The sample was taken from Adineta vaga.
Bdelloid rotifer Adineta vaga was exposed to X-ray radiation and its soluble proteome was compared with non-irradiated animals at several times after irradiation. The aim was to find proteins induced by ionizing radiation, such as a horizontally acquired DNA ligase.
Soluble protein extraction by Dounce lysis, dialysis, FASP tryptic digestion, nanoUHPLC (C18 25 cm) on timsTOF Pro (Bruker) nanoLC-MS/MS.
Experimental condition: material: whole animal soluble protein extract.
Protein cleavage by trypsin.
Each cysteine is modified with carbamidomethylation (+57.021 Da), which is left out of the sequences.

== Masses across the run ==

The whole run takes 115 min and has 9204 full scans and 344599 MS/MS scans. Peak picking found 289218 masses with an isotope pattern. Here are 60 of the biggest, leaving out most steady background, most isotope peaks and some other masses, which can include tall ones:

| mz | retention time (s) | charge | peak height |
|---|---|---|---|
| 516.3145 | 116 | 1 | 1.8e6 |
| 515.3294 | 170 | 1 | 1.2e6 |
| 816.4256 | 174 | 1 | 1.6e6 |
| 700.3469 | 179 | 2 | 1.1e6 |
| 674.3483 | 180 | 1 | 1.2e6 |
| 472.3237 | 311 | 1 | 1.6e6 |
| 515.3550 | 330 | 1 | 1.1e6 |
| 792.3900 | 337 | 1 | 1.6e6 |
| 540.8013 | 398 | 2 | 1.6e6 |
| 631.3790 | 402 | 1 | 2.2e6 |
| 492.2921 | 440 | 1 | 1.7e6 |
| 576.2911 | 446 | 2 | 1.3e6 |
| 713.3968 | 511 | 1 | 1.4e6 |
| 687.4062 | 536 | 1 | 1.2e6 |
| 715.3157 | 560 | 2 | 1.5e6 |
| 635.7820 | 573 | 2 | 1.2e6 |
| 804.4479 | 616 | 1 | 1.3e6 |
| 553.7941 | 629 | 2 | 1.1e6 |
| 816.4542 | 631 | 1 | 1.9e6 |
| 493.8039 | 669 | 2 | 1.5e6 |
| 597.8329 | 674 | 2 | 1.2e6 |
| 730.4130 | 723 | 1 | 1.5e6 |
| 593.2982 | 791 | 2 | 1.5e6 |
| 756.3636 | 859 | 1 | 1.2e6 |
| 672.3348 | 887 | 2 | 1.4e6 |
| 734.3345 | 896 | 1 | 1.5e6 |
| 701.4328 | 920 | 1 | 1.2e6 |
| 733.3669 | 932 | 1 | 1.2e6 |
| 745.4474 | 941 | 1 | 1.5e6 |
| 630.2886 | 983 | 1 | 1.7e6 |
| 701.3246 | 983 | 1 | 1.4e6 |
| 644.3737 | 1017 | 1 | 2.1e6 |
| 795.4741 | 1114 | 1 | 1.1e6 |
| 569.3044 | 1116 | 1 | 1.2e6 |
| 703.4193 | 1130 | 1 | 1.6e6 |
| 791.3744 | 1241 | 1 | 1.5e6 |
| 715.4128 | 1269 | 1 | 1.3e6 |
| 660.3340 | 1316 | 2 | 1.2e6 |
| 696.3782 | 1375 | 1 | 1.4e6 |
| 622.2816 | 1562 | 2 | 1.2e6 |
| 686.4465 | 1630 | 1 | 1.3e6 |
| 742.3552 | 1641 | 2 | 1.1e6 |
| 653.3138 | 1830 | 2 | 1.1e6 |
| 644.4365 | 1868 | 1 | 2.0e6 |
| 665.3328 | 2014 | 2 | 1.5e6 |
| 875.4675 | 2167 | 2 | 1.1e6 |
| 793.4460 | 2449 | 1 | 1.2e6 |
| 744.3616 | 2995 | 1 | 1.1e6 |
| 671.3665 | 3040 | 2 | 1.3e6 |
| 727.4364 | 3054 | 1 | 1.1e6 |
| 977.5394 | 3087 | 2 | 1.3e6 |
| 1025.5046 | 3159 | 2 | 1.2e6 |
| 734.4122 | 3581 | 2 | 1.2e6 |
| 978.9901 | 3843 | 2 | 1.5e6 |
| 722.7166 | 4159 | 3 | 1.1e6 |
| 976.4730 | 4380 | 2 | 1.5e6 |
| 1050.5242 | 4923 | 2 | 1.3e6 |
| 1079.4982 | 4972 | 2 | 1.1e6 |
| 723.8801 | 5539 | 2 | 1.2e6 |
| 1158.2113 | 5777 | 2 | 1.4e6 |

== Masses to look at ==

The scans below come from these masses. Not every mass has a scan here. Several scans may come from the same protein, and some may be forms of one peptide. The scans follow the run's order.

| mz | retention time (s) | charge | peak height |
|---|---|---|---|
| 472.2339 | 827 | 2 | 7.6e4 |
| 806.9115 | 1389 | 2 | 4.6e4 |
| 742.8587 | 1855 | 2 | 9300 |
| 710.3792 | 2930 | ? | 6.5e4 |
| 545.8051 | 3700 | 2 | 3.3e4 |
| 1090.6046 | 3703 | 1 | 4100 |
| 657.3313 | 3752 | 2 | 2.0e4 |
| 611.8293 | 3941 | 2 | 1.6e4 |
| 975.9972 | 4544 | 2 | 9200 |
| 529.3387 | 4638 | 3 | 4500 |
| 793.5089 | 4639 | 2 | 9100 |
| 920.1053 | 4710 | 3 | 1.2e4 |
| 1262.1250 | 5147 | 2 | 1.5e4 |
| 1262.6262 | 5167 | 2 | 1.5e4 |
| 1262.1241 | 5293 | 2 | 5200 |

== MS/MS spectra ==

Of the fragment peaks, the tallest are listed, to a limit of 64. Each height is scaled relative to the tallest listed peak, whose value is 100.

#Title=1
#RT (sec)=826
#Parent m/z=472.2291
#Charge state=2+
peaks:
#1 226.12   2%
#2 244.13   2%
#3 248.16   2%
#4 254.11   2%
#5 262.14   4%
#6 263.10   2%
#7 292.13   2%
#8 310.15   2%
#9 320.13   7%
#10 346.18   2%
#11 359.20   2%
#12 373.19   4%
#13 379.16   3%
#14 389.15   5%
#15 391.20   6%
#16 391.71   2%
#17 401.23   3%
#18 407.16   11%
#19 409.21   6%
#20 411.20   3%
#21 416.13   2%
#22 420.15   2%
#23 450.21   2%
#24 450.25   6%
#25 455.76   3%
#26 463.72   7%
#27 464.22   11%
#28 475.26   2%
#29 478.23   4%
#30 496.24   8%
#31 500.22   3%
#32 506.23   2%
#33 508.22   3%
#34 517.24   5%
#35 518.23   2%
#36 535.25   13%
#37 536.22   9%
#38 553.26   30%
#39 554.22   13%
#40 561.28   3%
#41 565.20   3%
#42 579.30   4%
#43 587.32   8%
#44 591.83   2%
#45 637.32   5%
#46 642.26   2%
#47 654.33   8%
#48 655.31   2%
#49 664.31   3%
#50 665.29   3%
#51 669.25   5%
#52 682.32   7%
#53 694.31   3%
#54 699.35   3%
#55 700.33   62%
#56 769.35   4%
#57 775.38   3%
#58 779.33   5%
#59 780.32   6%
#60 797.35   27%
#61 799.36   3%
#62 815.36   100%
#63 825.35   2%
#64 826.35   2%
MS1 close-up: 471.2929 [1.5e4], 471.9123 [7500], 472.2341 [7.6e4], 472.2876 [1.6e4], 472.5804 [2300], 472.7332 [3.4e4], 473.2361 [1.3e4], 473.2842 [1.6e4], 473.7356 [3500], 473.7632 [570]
Assignments: y2 +DK (262.14), y3 +F (409.21), y4 +S (496.24), y5 +G (553.26), y6 +F (700.33), y7 +D (815.36), b2 +KD (244.13), b3 +F (391.20), b5 +GS (535.25), b6 +F (682.32), b7 +D (797.35), y4-H2O (478.23), b2-H2O (226.12), b3-H2O (373.19), b5-H2O (517.24), b5-NH3 (518.23), b6-H2O (664.31), b6-NH3 (665.29), b7-H2O (779.33), b7-NH3 (780.32), a6 (654.33), a7 (769.35), p-NH3²⁺ (463.72), internal FGS (292.13), internal DFGS (407.16)
Best candidate: KDFGSFDK
Probability correct: 0.99
Source protein: Superoxide dismutase (EDS130_LOCUS14381, A0A814G004, Adineta ricciae)

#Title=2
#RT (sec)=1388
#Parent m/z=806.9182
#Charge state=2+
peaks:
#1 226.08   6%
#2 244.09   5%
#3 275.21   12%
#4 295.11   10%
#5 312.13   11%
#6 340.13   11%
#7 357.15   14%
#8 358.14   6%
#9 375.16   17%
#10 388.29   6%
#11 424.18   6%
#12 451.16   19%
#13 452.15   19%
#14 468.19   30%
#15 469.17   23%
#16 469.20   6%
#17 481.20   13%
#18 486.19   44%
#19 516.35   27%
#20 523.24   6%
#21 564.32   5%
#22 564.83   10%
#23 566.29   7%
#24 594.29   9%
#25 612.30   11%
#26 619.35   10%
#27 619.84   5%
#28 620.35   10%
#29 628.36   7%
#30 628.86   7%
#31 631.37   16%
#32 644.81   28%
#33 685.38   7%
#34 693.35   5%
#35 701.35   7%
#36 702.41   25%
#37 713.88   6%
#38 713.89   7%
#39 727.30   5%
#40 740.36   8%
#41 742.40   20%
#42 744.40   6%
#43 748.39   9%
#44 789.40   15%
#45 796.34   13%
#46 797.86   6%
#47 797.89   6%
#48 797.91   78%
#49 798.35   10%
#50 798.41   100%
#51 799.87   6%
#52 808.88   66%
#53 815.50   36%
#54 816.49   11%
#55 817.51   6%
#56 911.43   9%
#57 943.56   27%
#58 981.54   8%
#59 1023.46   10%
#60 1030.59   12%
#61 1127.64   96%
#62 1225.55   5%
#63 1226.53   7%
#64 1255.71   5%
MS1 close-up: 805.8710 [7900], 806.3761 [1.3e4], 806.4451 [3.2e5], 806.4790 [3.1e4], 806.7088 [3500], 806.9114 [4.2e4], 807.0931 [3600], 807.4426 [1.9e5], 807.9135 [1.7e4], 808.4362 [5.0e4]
Assignments: y2 +KK (275.21), y3 +I (388.29), y4 +Q (516.35), y5 +D (631.37), y6 +A (702.41), y7 +L (815.50), y9 +GA (943.56), y10 +S (1030.59), y11 +P (1127.64), y11²⁺ (564.32), y12 +Q (1255.71), y12²⁺ (628.36), y13²⁺ +N (685.38), y14²⁺ +G (713.88), y15²⁺ +G (742.40), b3 +EGG (244.09), b4 +N (358.14), b5 +Q (486.19), b8 +PSG (727.30), b9 +A (798.35), b10 +L (911.43), b13 +ADQ (1225.55), y12-H2O²⁺ (619.35), y12-NH3²⁺ (619.84), b3-H2O (226.08), b4-H2O (340.13), b5-H2O (468.19), b5-NH3 (469.17), p-H2O²⁺ (797.91), p-NH3²⁺ (798.41), internal GGNQ (357.15), y12²⁺ iso1 (628.86)
Best candidate: EGGNQPSGALADQIKK
Probability correct: 0.99
Source protein: Superoxide dismutase (EDS130_LOCUS14381, A0A814G004, Adineta ricciae)

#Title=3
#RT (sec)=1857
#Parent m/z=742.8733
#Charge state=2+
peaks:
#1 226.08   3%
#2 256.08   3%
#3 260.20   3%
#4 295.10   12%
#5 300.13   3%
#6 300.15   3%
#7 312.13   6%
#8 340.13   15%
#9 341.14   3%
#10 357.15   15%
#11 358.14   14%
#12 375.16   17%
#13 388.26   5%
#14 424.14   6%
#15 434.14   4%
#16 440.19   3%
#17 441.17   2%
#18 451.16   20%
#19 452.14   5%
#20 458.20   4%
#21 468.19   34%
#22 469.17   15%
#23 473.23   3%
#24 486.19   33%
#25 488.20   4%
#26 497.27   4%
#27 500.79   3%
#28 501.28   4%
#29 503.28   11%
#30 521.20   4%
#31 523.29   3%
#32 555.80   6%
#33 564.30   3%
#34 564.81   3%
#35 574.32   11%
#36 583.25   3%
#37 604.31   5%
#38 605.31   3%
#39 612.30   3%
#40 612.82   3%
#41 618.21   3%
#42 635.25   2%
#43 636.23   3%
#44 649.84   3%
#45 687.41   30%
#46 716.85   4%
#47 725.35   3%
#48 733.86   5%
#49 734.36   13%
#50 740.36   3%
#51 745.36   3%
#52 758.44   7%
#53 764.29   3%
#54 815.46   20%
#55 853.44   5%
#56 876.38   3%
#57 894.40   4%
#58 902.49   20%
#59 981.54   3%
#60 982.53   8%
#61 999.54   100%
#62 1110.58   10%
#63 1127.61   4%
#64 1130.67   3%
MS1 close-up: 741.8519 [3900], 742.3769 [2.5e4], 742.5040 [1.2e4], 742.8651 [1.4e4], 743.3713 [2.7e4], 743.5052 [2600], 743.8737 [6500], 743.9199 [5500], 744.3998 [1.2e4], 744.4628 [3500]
Relative to scan 2, this peptide measures about 128.09 Da lighter. Recurring here: scan 2's b4 and b5. Moved by the same mass: scan 2's y4 to 388.26 (y3 here), y5 to 503.28 (y4 here), y6 to 574.32 (y5 here), y7 to 687.41 (y6 here), y9 to 815.46 (y8 here).
Assignments: y2 +IK (260.20), y3 +Q (388.26), y4 +D (503.28), y5 +A (574.32), y6 +L (687.41), y7 +A (758.44), y8 +G (815.46), y9 +S (902.49), y10 +P (999.54), y11 +Q (1127.61), y11²⁺ (564.30), y13²⁺ +GN (649.84), b4 (358.14), b5 +Q (486.19), b6 +P (583.25), y10-H2O (981.54), y10-NH3 (982.53), y11-NH3 (1110.58), y12-NH3²⁺ (612.82), b3-H2O (226.08), b4-H2O (340.13), b5-H2O (468.19), b5-NH3 (469.17), b10-NH3 (894.40), p-H2O²⁺ (733.86), p-NH3²⁺ (734.36), internal GNQ (300.13), internal LAD (300.15), internal GGNQ (357.15), internal PSGALA (497.27), y11²⁺ iso1 (564.81)
Best candidate: EGGNQPSGALADQIK
Probability correct: 0.99
Source protein: Superoxide dismutase (EDS130_LOCUS14381, A0A814G004, Adineta ricciae)

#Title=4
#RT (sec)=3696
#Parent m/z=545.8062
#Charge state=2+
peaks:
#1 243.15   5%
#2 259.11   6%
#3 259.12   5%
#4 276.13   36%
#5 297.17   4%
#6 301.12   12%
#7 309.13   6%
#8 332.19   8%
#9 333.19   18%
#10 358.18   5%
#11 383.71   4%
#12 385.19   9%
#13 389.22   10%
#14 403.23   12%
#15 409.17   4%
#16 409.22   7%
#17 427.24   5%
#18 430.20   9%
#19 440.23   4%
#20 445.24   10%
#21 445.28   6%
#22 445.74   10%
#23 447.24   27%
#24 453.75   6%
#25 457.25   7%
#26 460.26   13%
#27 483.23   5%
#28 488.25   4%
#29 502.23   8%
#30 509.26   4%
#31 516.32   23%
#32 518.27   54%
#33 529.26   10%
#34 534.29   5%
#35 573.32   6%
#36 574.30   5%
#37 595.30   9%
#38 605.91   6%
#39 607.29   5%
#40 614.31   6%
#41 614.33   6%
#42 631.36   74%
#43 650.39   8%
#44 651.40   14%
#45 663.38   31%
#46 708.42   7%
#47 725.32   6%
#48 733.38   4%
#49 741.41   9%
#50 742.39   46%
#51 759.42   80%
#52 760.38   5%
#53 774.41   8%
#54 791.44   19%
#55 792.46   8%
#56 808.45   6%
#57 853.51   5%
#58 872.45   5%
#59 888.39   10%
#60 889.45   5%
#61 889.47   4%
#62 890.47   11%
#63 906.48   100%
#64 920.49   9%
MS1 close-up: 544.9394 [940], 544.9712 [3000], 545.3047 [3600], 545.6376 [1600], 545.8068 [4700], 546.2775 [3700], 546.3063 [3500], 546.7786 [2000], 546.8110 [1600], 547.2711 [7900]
Assignments: y2 +WK (333.19), y3 +N (447.24), y4 +A (518.27), y5 +I (631.36), y6 +Q (759.42), y7 +F (906.48), y7²⁺ (453.75), b3 +AIF (332.19), b4 +Q (460.26), y3-NH3 (430.20), y5-NH3 (614.33), y6-NH3 (742.39), y7-NH3²⁺ (445.24), internal FQ (276.13), internal IFQ (389.22)
Best candidate: AIFQIANWK
Probability correct: 0.95
Source protein: Superoxide dismutase (EDS130_LOCUS14381, A0A814G004, Adineta ricciae)

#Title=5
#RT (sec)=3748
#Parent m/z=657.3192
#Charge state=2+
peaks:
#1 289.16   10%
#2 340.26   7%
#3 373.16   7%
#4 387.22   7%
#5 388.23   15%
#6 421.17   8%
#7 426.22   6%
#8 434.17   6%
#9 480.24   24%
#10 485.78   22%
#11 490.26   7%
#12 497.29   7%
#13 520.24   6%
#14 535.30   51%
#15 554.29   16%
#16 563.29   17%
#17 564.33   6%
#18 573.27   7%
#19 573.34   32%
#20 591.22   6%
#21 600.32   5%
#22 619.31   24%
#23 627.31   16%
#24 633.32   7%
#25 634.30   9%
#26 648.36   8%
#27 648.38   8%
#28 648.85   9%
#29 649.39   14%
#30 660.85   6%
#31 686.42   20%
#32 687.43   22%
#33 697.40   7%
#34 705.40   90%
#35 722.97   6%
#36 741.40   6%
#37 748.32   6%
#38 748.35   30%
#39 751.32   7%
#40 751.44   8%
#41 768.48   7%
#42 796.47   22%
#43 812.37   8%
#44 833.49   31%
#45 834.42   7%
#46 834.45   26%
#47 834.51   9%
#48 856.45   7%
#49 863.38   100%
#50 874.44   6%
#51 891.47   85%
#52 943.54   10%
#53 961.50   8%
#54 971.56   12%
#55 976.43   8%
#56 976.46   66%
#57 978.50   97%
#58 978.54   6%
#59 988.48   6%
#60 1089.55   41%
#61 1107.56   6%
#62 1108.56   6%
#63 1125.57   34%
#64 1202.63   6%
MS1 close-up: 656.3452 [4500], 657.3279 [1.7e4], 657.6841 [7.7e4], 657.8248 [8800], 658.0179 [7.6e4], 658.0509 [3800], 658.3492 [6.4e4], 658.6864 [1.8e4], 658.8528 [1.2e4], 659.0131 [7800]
Assignments: y2 +NR (289.16), y3 +V (388.23), y4 +F (535.30), y5 +L (648.38), y6 +G (705.40), y7 +E (834.45), y8 +G (891.47), y9 +S (978.50), y10 +F (1125.57), y10²⁺ (563.29), y8-NH3 (874.44), y10-H2O (1107.56), y10-H2O²⁺ (554.29), b6-H2O (591.22), internal FSGE (421.17), y10-H2O iso1 (1108.56)
Best candidate: GMFSGEGLFVNR
Probability correct: 0.99
Source protein: Altered inheritance of mitochondria protein 24, mitochondrial (EDS130_LOCUS20394, A0A815DKQ5, Adineta ricciae)
Probable co-eluting peptide: WGVHFLPSLTR (2+), giving b4 (480.24), y5 (573.34), b5 (627.31), y6 (686.42), y7 (833.49)

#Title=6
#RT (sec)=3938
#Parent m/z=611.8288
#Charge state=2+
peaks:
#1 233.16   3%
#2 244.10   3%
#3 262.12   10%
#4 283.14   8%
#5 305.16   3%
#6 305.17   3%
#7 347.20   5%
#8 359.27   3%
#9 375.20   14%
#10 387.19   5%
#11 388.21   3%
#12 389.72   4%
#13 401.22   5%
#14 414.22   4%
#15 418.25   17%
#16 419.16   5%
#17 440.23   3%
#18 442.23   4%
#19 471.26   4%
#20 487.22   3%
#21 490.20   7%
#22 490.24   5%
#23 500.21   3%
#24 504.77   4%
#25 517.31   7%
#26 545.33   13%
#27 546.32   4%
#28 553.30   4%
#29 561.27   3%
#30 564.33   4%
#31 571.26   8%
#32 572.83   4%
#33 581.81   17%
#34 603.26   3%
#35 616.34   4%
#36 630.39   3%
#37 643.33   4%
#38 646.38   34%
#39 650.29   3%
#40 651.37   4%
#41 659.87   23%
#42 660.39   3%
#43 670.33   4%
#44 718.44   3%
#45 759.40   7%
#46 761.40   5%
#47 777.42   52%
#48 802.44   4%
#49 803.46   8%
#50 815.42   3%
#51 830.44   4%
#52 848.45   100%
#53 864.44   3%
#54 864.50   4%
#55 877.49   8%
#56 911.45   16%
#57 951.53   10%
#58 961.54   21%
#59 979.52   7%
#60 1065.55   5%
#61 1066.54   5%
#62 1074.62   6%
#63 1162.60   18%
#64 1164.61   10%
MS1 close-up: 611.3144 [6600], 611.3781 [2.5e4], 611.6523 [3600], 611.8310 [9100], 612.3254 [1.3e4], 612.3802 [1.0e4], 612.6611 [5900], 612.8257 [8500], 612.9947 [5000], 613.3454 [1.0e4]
Assignments: -
Best candidate: none found

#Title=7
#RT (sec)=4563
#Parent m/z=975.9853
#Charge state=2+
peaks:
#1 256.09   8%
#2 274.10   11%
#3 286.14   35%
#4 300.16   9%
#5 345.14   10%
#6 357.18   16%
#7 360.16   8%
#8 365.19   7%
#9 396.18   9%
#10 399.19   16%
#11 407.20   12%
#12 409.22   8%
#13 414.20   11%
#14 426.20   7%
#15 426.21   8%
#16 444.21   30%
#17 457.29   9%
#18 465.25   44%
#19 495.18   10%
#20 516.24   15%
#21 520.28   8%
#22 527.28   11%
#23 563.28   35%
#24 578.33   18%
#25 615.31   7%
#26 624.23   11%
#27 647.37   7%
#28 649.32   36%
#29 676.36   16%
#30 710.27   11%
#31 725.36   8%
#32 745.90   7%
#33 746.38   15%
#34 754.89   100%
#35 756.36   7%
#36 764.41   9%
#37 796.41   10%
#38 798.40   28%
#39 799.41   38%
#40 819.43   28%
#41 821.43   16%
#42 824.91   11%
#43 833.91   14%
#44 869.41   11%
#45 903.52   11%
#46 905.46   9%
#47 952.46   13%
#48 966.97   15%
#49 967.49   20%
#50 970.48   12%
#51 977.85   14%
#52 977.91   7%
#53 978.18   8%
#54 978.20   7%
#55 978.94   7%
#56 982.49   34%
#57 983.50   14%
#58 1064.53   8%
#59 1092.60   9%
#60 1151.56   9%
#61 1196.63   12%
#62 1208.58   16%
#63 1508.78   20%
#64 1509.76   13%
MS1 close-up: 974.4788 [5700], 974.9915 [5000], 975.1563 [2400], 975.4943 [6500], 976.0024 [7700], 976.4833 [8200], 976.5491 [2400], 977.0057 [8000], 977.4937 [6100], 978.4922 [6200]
Assignments: y4 (465.25), y5 +L (578.33), y6 +W (764.41), y7 +G (821.43), y9 +GW (1064.53), y10 +S (1151.56), y11 +G (1208.58), y15²⁺ (796.41), b4 (360.16), b6 +VG (516.24), b7 +V (615.31), b3-NH3 (256.09), b8-H2O (725.36), b10-H2O (869.41), p-H2O²⁺ (966.97)
Best candidate: SNASVGVQGSGWGWLGFNK
Probability correct: 0.99
Source protein: Superoxide dismutase (EDS130_LOCUS14381, A0A814G004, Adineta ricciae)

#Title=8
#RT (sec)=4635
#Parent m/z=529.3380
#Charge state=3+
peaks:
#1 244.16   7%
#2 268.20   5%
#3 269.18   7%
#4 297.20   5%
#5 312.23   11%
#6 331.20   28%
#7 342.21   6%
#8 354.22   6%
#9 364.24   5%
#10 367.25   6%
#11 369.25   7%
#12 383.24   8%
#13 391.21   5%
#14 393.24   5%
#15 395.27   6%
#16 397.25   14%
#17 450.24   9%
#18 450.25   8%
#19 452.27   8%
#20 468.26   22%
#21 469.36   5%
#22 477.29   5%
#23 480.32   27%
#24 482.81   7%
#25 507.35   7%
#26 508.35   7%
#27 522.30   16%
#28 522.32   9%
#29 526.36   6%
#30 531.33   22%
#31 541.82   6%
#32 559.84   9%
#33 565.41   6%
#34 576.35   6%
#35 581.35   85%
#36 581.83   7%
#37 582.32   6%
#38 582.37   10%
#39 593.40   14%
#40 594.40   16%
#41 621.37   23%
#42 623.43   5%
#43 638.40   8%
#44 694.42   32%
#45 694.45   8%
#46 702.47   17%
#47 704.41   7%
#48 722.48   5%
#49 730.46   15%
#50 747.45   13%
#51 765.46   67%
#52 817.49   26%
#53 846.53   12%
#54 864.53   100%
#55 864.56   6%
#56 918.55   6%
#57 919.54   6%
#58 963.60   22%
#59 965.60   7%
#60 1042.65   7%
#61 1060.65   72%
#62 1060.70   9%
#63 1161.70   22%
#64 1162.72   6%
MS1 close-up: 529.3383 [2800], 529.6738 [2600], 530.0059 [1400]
Assignments: y2 +PK (244.16), y3 +S (331.20), y4 +H (468.26), y5 +L (581.35), y6 +L (694.42), y7 +A (765.46), y7²⁺ (383.24), y4-H2O (450.25), y7-H2O (747.45), internal VVI (312.23)
Best candidate: VVVITPVIALLHSPK
Probability correct: 0.85
Not ruled out: VVVITPIVALLHSPK, 0.05
The peaks leave doubt about the order of one residue pair.
Source protein: Nudix hydrolase domain-containing protein (BJG266_LOCUS1589, A0A813N2T4, Adineta steineri)

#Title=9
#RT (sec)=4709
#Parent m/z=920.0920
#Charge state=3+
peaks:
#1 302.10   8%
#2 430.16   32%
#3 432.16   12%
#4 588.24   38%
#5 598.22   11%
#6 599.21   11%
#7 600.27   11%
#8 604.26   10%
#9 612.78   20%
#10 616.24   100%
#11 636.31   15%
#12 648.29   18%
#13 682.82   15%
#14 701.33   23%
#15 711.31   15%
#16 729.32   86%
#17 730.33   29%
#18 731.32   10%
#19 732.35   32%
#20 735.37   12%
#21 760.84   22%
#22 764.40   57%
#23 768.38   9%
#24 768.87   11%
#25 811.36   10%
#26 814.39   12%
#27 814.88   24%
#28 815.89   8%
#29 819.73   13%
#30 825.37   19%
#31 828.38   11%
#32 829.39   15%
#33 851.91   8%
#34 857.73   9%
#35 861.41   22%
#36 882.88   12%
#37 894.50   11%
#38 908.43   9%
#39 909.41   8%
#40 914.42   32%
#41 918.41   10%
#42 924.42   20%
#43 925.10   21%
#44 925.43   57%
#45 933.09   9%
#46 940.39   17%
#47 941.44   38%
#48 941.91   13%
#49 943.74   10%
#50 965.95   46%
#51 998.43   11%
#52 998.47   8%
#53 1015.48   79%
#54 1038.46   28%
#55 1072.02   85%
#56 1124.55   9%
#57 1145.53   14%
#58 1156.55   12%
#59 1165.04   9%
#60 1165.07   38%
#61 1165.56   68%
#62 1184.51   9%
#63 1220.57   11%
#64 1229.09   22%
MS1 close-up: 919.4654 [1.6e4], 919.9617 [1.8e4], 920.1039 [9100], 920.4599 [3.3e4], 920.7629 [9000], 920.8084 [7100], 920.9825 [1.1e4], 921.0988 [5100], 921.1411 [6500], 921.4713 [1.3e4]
Assignments: y6 (764.40), y7 +C (924.42), y8 +N (1038.46), y9²⁺ +W (612.78), y10²⁺ +A (648.29), y15²⁺ (908.43), y16²⁺ +D (965.95), y17²⁺ +V (1015.48), y18²⁺ +I (1072.02), y19²⁺ +W (1165.07), y20²⁺ +Q (1229.09), y20³⁺ (819.73), b3 +DGE (302.10), b4 +Q (430.16), b5 +W (616.24), b6 +I (729.32), b7 +V (828.38), b12²⁺ (682.82), b13²⁺ +V (732.35), y9-NH3²⁺ (604.26), y13-NH3²⁺ (814.39), y19-NH3²⁺ (1156.55), y20-NH3²⁺ (1220.57), b5-H2O (598.22), b5-NH3 (599.21), b6-H2O (711.31), b7-NH3 (811.36), b15-H2O²⁺ (851.91), b16-NH3²⁺ (909.41), a5 (588.24), p-NH3³⁺ (914.42)
Best candidate: DGEQWIVDNGHLVAWNCPYSIER
Probability correct: 0.99
Source protein: Altered inheritance of mitochondria protein 24, mitochondrial (EDS130_LOCUS20394, A0A815DKQ5, Adineta ricciae)

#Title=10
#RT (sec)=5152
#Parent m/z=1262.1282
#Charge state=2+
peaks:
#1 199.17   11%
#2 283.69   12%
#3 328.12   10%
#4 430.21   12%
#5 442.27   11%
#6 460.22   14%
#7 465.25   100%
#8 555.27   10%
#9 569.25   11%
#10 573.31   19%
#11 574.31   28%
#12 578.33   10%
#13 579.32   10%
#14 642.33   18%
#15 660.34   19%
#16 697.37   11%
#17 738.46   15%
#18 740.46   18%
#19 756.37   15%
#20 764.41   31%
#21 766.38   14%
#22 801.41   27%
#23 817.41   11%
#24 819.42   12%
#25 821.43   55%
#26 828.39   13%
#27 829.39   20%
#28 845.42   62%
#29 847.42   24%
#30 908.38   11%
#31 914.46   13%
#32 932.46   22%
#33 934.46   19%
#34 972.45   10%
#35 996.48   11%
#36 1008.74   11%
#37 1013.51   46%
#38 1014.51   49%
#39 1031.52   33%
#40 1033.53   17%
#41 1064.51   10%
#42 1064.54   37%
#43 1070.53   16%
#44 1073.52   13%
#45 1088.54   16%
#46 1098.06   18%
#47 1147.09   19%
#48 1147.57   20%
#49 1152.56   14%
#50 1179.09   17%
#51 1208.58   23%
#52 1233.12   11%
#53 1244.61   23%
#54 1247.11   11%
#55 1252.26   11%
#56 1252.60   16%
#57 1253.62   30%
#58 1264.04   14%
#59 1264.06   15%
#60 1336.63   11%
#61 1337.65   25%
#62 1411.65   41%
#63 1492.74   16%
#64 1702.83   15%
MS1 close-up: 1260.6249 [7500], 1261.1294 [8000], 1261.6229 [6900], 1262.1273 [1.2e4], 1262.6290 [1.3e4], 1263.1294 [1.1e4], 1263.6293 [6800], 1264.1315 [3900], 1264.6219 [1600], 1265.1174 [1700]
Against scan 7, the neutral mass is about 572.29 Da heavier. Shared peaks include that scan's y4, y5, y6, y7, y9 and y11. Moved by the same mass: scan 7's b4 to 932.46 (b9 here), b6 to 1088.54 (b11 here).
Assignments: y4 (465.25), y5 +L (578.33), y6 +W (764.41), y7 +G (821.43), y9 +GW (1064.54), y11 +GS (1208.58), y12 +Q (1336.63), y14 +GV (1492.74), y22²⁺ (1147.09), b4 (460.22), b5 +L (573.31), b6 +S (660.34), b8 +NA (845.42), b9 +S (932.46), b10 +V (1031.52), b11 +G (1088.54), b17 (1702.83), b6-H2O (642.33), b7-H2O (756.37), b8-NH3 (828.39), b10-H2O (1013.51), b10-NH3 (1014.51), b11-H2O (1070.53), p-NH3²⁺ (1253.62)
Best candidate: MVTQLSNASVGVQGSGWGWLGFNK
Probability correct: 0.99
Source protein: Superoxide dismutase (EDS130_LOCUS14381, A0A814G004, Adineta ricciae)

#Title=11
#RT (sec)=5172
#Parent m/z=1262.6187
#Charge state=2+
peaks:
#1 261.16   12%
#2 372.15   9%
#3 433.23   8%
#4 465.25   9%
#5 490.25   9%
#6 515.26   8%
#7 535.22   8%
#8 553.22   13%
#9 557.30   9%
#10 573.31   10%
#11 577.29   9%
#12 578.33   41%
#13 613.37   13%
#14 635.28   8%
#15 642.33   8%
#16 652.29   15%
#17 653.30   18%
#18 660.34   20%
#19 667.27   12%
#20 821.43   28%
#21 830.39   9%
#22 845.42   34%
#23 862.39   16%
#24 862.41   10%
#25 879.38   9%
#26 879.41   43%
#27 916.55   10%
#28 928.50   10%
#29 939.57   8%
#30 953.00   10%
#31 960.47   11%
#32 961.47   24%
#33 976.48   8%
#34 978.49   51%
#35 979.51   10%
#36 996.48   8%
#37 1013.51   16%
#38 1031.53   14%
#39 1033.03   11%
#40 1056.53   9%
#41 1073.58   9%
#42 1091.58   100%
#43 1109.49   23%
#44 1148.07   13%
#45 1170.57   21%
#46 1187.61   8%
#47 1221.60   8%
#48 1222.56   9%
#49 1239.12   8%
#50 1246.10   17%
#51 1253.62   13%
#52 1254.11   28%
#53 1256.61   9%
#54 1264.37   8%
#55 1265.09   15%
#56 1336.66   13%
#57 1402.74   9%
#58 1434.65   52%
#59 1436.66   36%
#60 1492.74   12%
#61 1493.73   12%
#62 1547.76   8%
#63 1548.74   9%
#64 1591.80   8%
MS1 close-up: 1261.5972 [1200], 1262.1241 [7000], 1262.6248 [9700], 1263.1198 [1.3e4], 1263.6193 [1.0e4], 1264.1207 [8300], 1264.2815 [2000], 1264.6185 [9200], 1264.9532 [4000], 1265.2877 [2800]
Assignments: y2 +NK (261.16), y4 +GF (465.25), y5 +L (578.33), y7 +GW (821.43), y12 (1336.66), y14 +GV (1492.74), y15 +V (1591.80), b5 (573.31), b6 +S (660.34), b8 +NA (845.42), b10 +SV (1031.53), b12 +GV (1187.61), b6-H2O (642.33), b10-H2O (1013.51), p-NH3²⁺ (1253.62), p-NH3²⁺ iso1 (1254.11)
Best candidate: MVTQLSNASVGVQGSGWGWLGFNK via the M+1 peak
Probability correct: 0.85
Not ruled out: another sequence or form, 0.15
Source protein: Superoxide dismutase (EDS130_LOCUS14381, A0A814G004, Adineta ricciae)

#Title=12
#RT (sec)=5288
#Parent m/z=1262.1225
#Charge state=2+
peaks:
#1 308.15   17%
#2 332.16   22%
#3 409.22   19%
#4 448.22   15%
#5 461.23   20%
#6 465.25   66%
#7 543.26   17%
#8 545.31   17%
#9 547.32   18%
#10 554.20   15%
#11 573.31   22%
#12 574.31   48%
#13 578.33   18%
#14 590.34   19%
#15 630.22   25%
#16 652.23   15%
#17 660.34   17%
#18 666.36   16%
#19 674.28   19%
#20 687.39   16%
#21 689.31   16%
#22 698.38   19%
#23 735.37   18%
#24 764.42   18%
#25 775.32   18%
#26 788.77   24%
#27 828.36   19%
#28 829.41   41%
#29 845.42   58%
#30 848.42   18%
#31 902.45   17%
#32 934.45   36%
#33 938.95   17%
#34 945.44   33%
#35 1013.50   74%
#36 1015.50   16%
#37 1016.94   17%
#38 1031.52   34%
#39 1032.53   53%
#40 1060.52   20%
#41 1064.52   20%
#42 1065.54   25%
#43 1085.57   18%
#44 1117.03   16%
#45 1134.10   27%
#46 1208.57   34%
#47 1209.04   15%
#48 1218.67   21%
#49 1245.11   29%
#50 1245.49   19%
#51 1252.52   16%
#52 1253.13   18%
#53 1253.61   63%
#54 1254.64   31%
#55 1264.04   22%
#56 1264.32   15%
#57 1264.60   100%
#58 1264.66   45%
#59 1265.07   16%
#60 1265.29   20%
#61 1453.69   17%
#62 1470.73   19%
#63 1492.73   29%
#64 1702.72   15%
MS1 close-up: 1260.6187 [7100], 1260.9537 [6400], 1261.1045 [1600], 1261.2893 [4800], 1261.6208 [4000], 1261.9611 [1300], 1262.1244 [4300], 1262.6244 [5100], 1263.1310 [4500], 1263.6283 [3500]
The same precursor as scan 10, but 2 min later. Recurring here: scan 10's b8, b10, y4, y5, y6, y9, y11 and y14.
Assignments: y4 (465.25), y5 +L (578.33), y6 +W (764.42), y9 +GWG (1064.52), y11 +GS (1208.57), y14 +GVQ (1492.73), y20²⁺ (1032.53), b3 +MVT (332.16), b5 +QL (573.31), b6 +S (660.34), b8 +NA (845.42), b10 +SV (1031.52), y4-NH3 (448.22), b10-H2O (1013.50), a5 (545.31), p-H2O²⁺ (1253.13), p-NH3²⁺ (1253.61)
Best candidate: MVTQLSNASVGVQGSGWGWLGFNK
Probability correct: 0.90
Source protein: Superoxide dismutase (EDS130_LOCUS14381, A0A814G004, Adineta ricciae)

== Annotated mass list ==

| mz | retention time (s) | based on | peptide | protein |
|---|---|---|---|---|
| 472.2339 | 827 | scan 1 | KDFGSFDK | Superoxide dismutase (A0A814G004) |
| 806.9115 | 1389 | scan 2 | EGGNQPSGALADQIKK | Superoxide dismutase (A0A814G004) |
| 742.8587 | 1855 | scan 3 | EGGNQPSGALADQIK | Superoxide dismutase (A0A814G004) |
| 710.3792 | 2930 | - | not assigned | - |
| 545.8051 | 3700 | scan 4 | AIFQIANWK | Superoxide dismutase (A0A814G004) |
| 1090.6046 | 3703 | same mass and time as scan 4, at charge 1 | AIFQIANWK | Superoxide dismutase (A0A814G004) |
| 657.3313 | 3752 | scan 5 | GMFSGEGLFVNR | Altered inheritance of mitochondria protein 24, mitochondrial (A0A815DKQ5) |
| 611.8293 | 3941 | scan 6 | not assigned | - |
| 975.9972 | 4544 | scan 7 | SNASVGVQGSGWGWLGFNK | Superoxide dismutase (A0A814G004) |
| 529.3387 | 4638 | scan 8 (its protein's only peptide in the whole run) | VVVITPVIALLHSPK | Nudix hydrolase domain-containing protein (A0A813N2T4) (rests on one peptide) |
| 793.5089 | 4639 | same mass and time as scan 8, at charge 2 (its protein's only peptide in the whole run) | VVVITPVIALLHSPK | Nudix hydrolase domain-containing protein (A0A813N2T4) (rests on one peptide) |
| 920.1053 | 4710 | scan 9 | DGEQWIVDNGHLVAWNCPYSIER | Altered inheritance of mitochondria protein 24, mitochondrial (A0A815DKQ5) |
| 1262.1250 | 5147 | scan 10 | MVTQLSNASVGVQGSGWGWLGFNK | Superoxide dismutase (A0A814G004) |
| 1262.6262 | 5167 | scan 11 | MVTQLSNASVGVQGSGWGWLGFNK via the M+1 peak | Superoxide dismutase (A0A814G004) |
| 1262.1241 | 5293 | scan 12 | MVTQLSNASVGVQGSGWGWLGFNK | Superoxide dismutase (A0A814G004) |

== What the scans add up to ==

- Scans 1, 2, 3, 4, 7, 10, 11 and 12: 6 peptides of Superoxide dismutase (EDS130_LOCUS14381, A0A814G004, Adineta ricciae). These scans cover residues 105-151 and 200-208 of its 218 residues.
- Scans 5 and 9: 2 peptides of Altered inheritance of mitochondria protein 24, mitochondrial (EDS130_LOCUS20394, A0A815DKQ5, Adineta ricciae). These scans cover residues 136-147 and 169-191 of its 237 residues.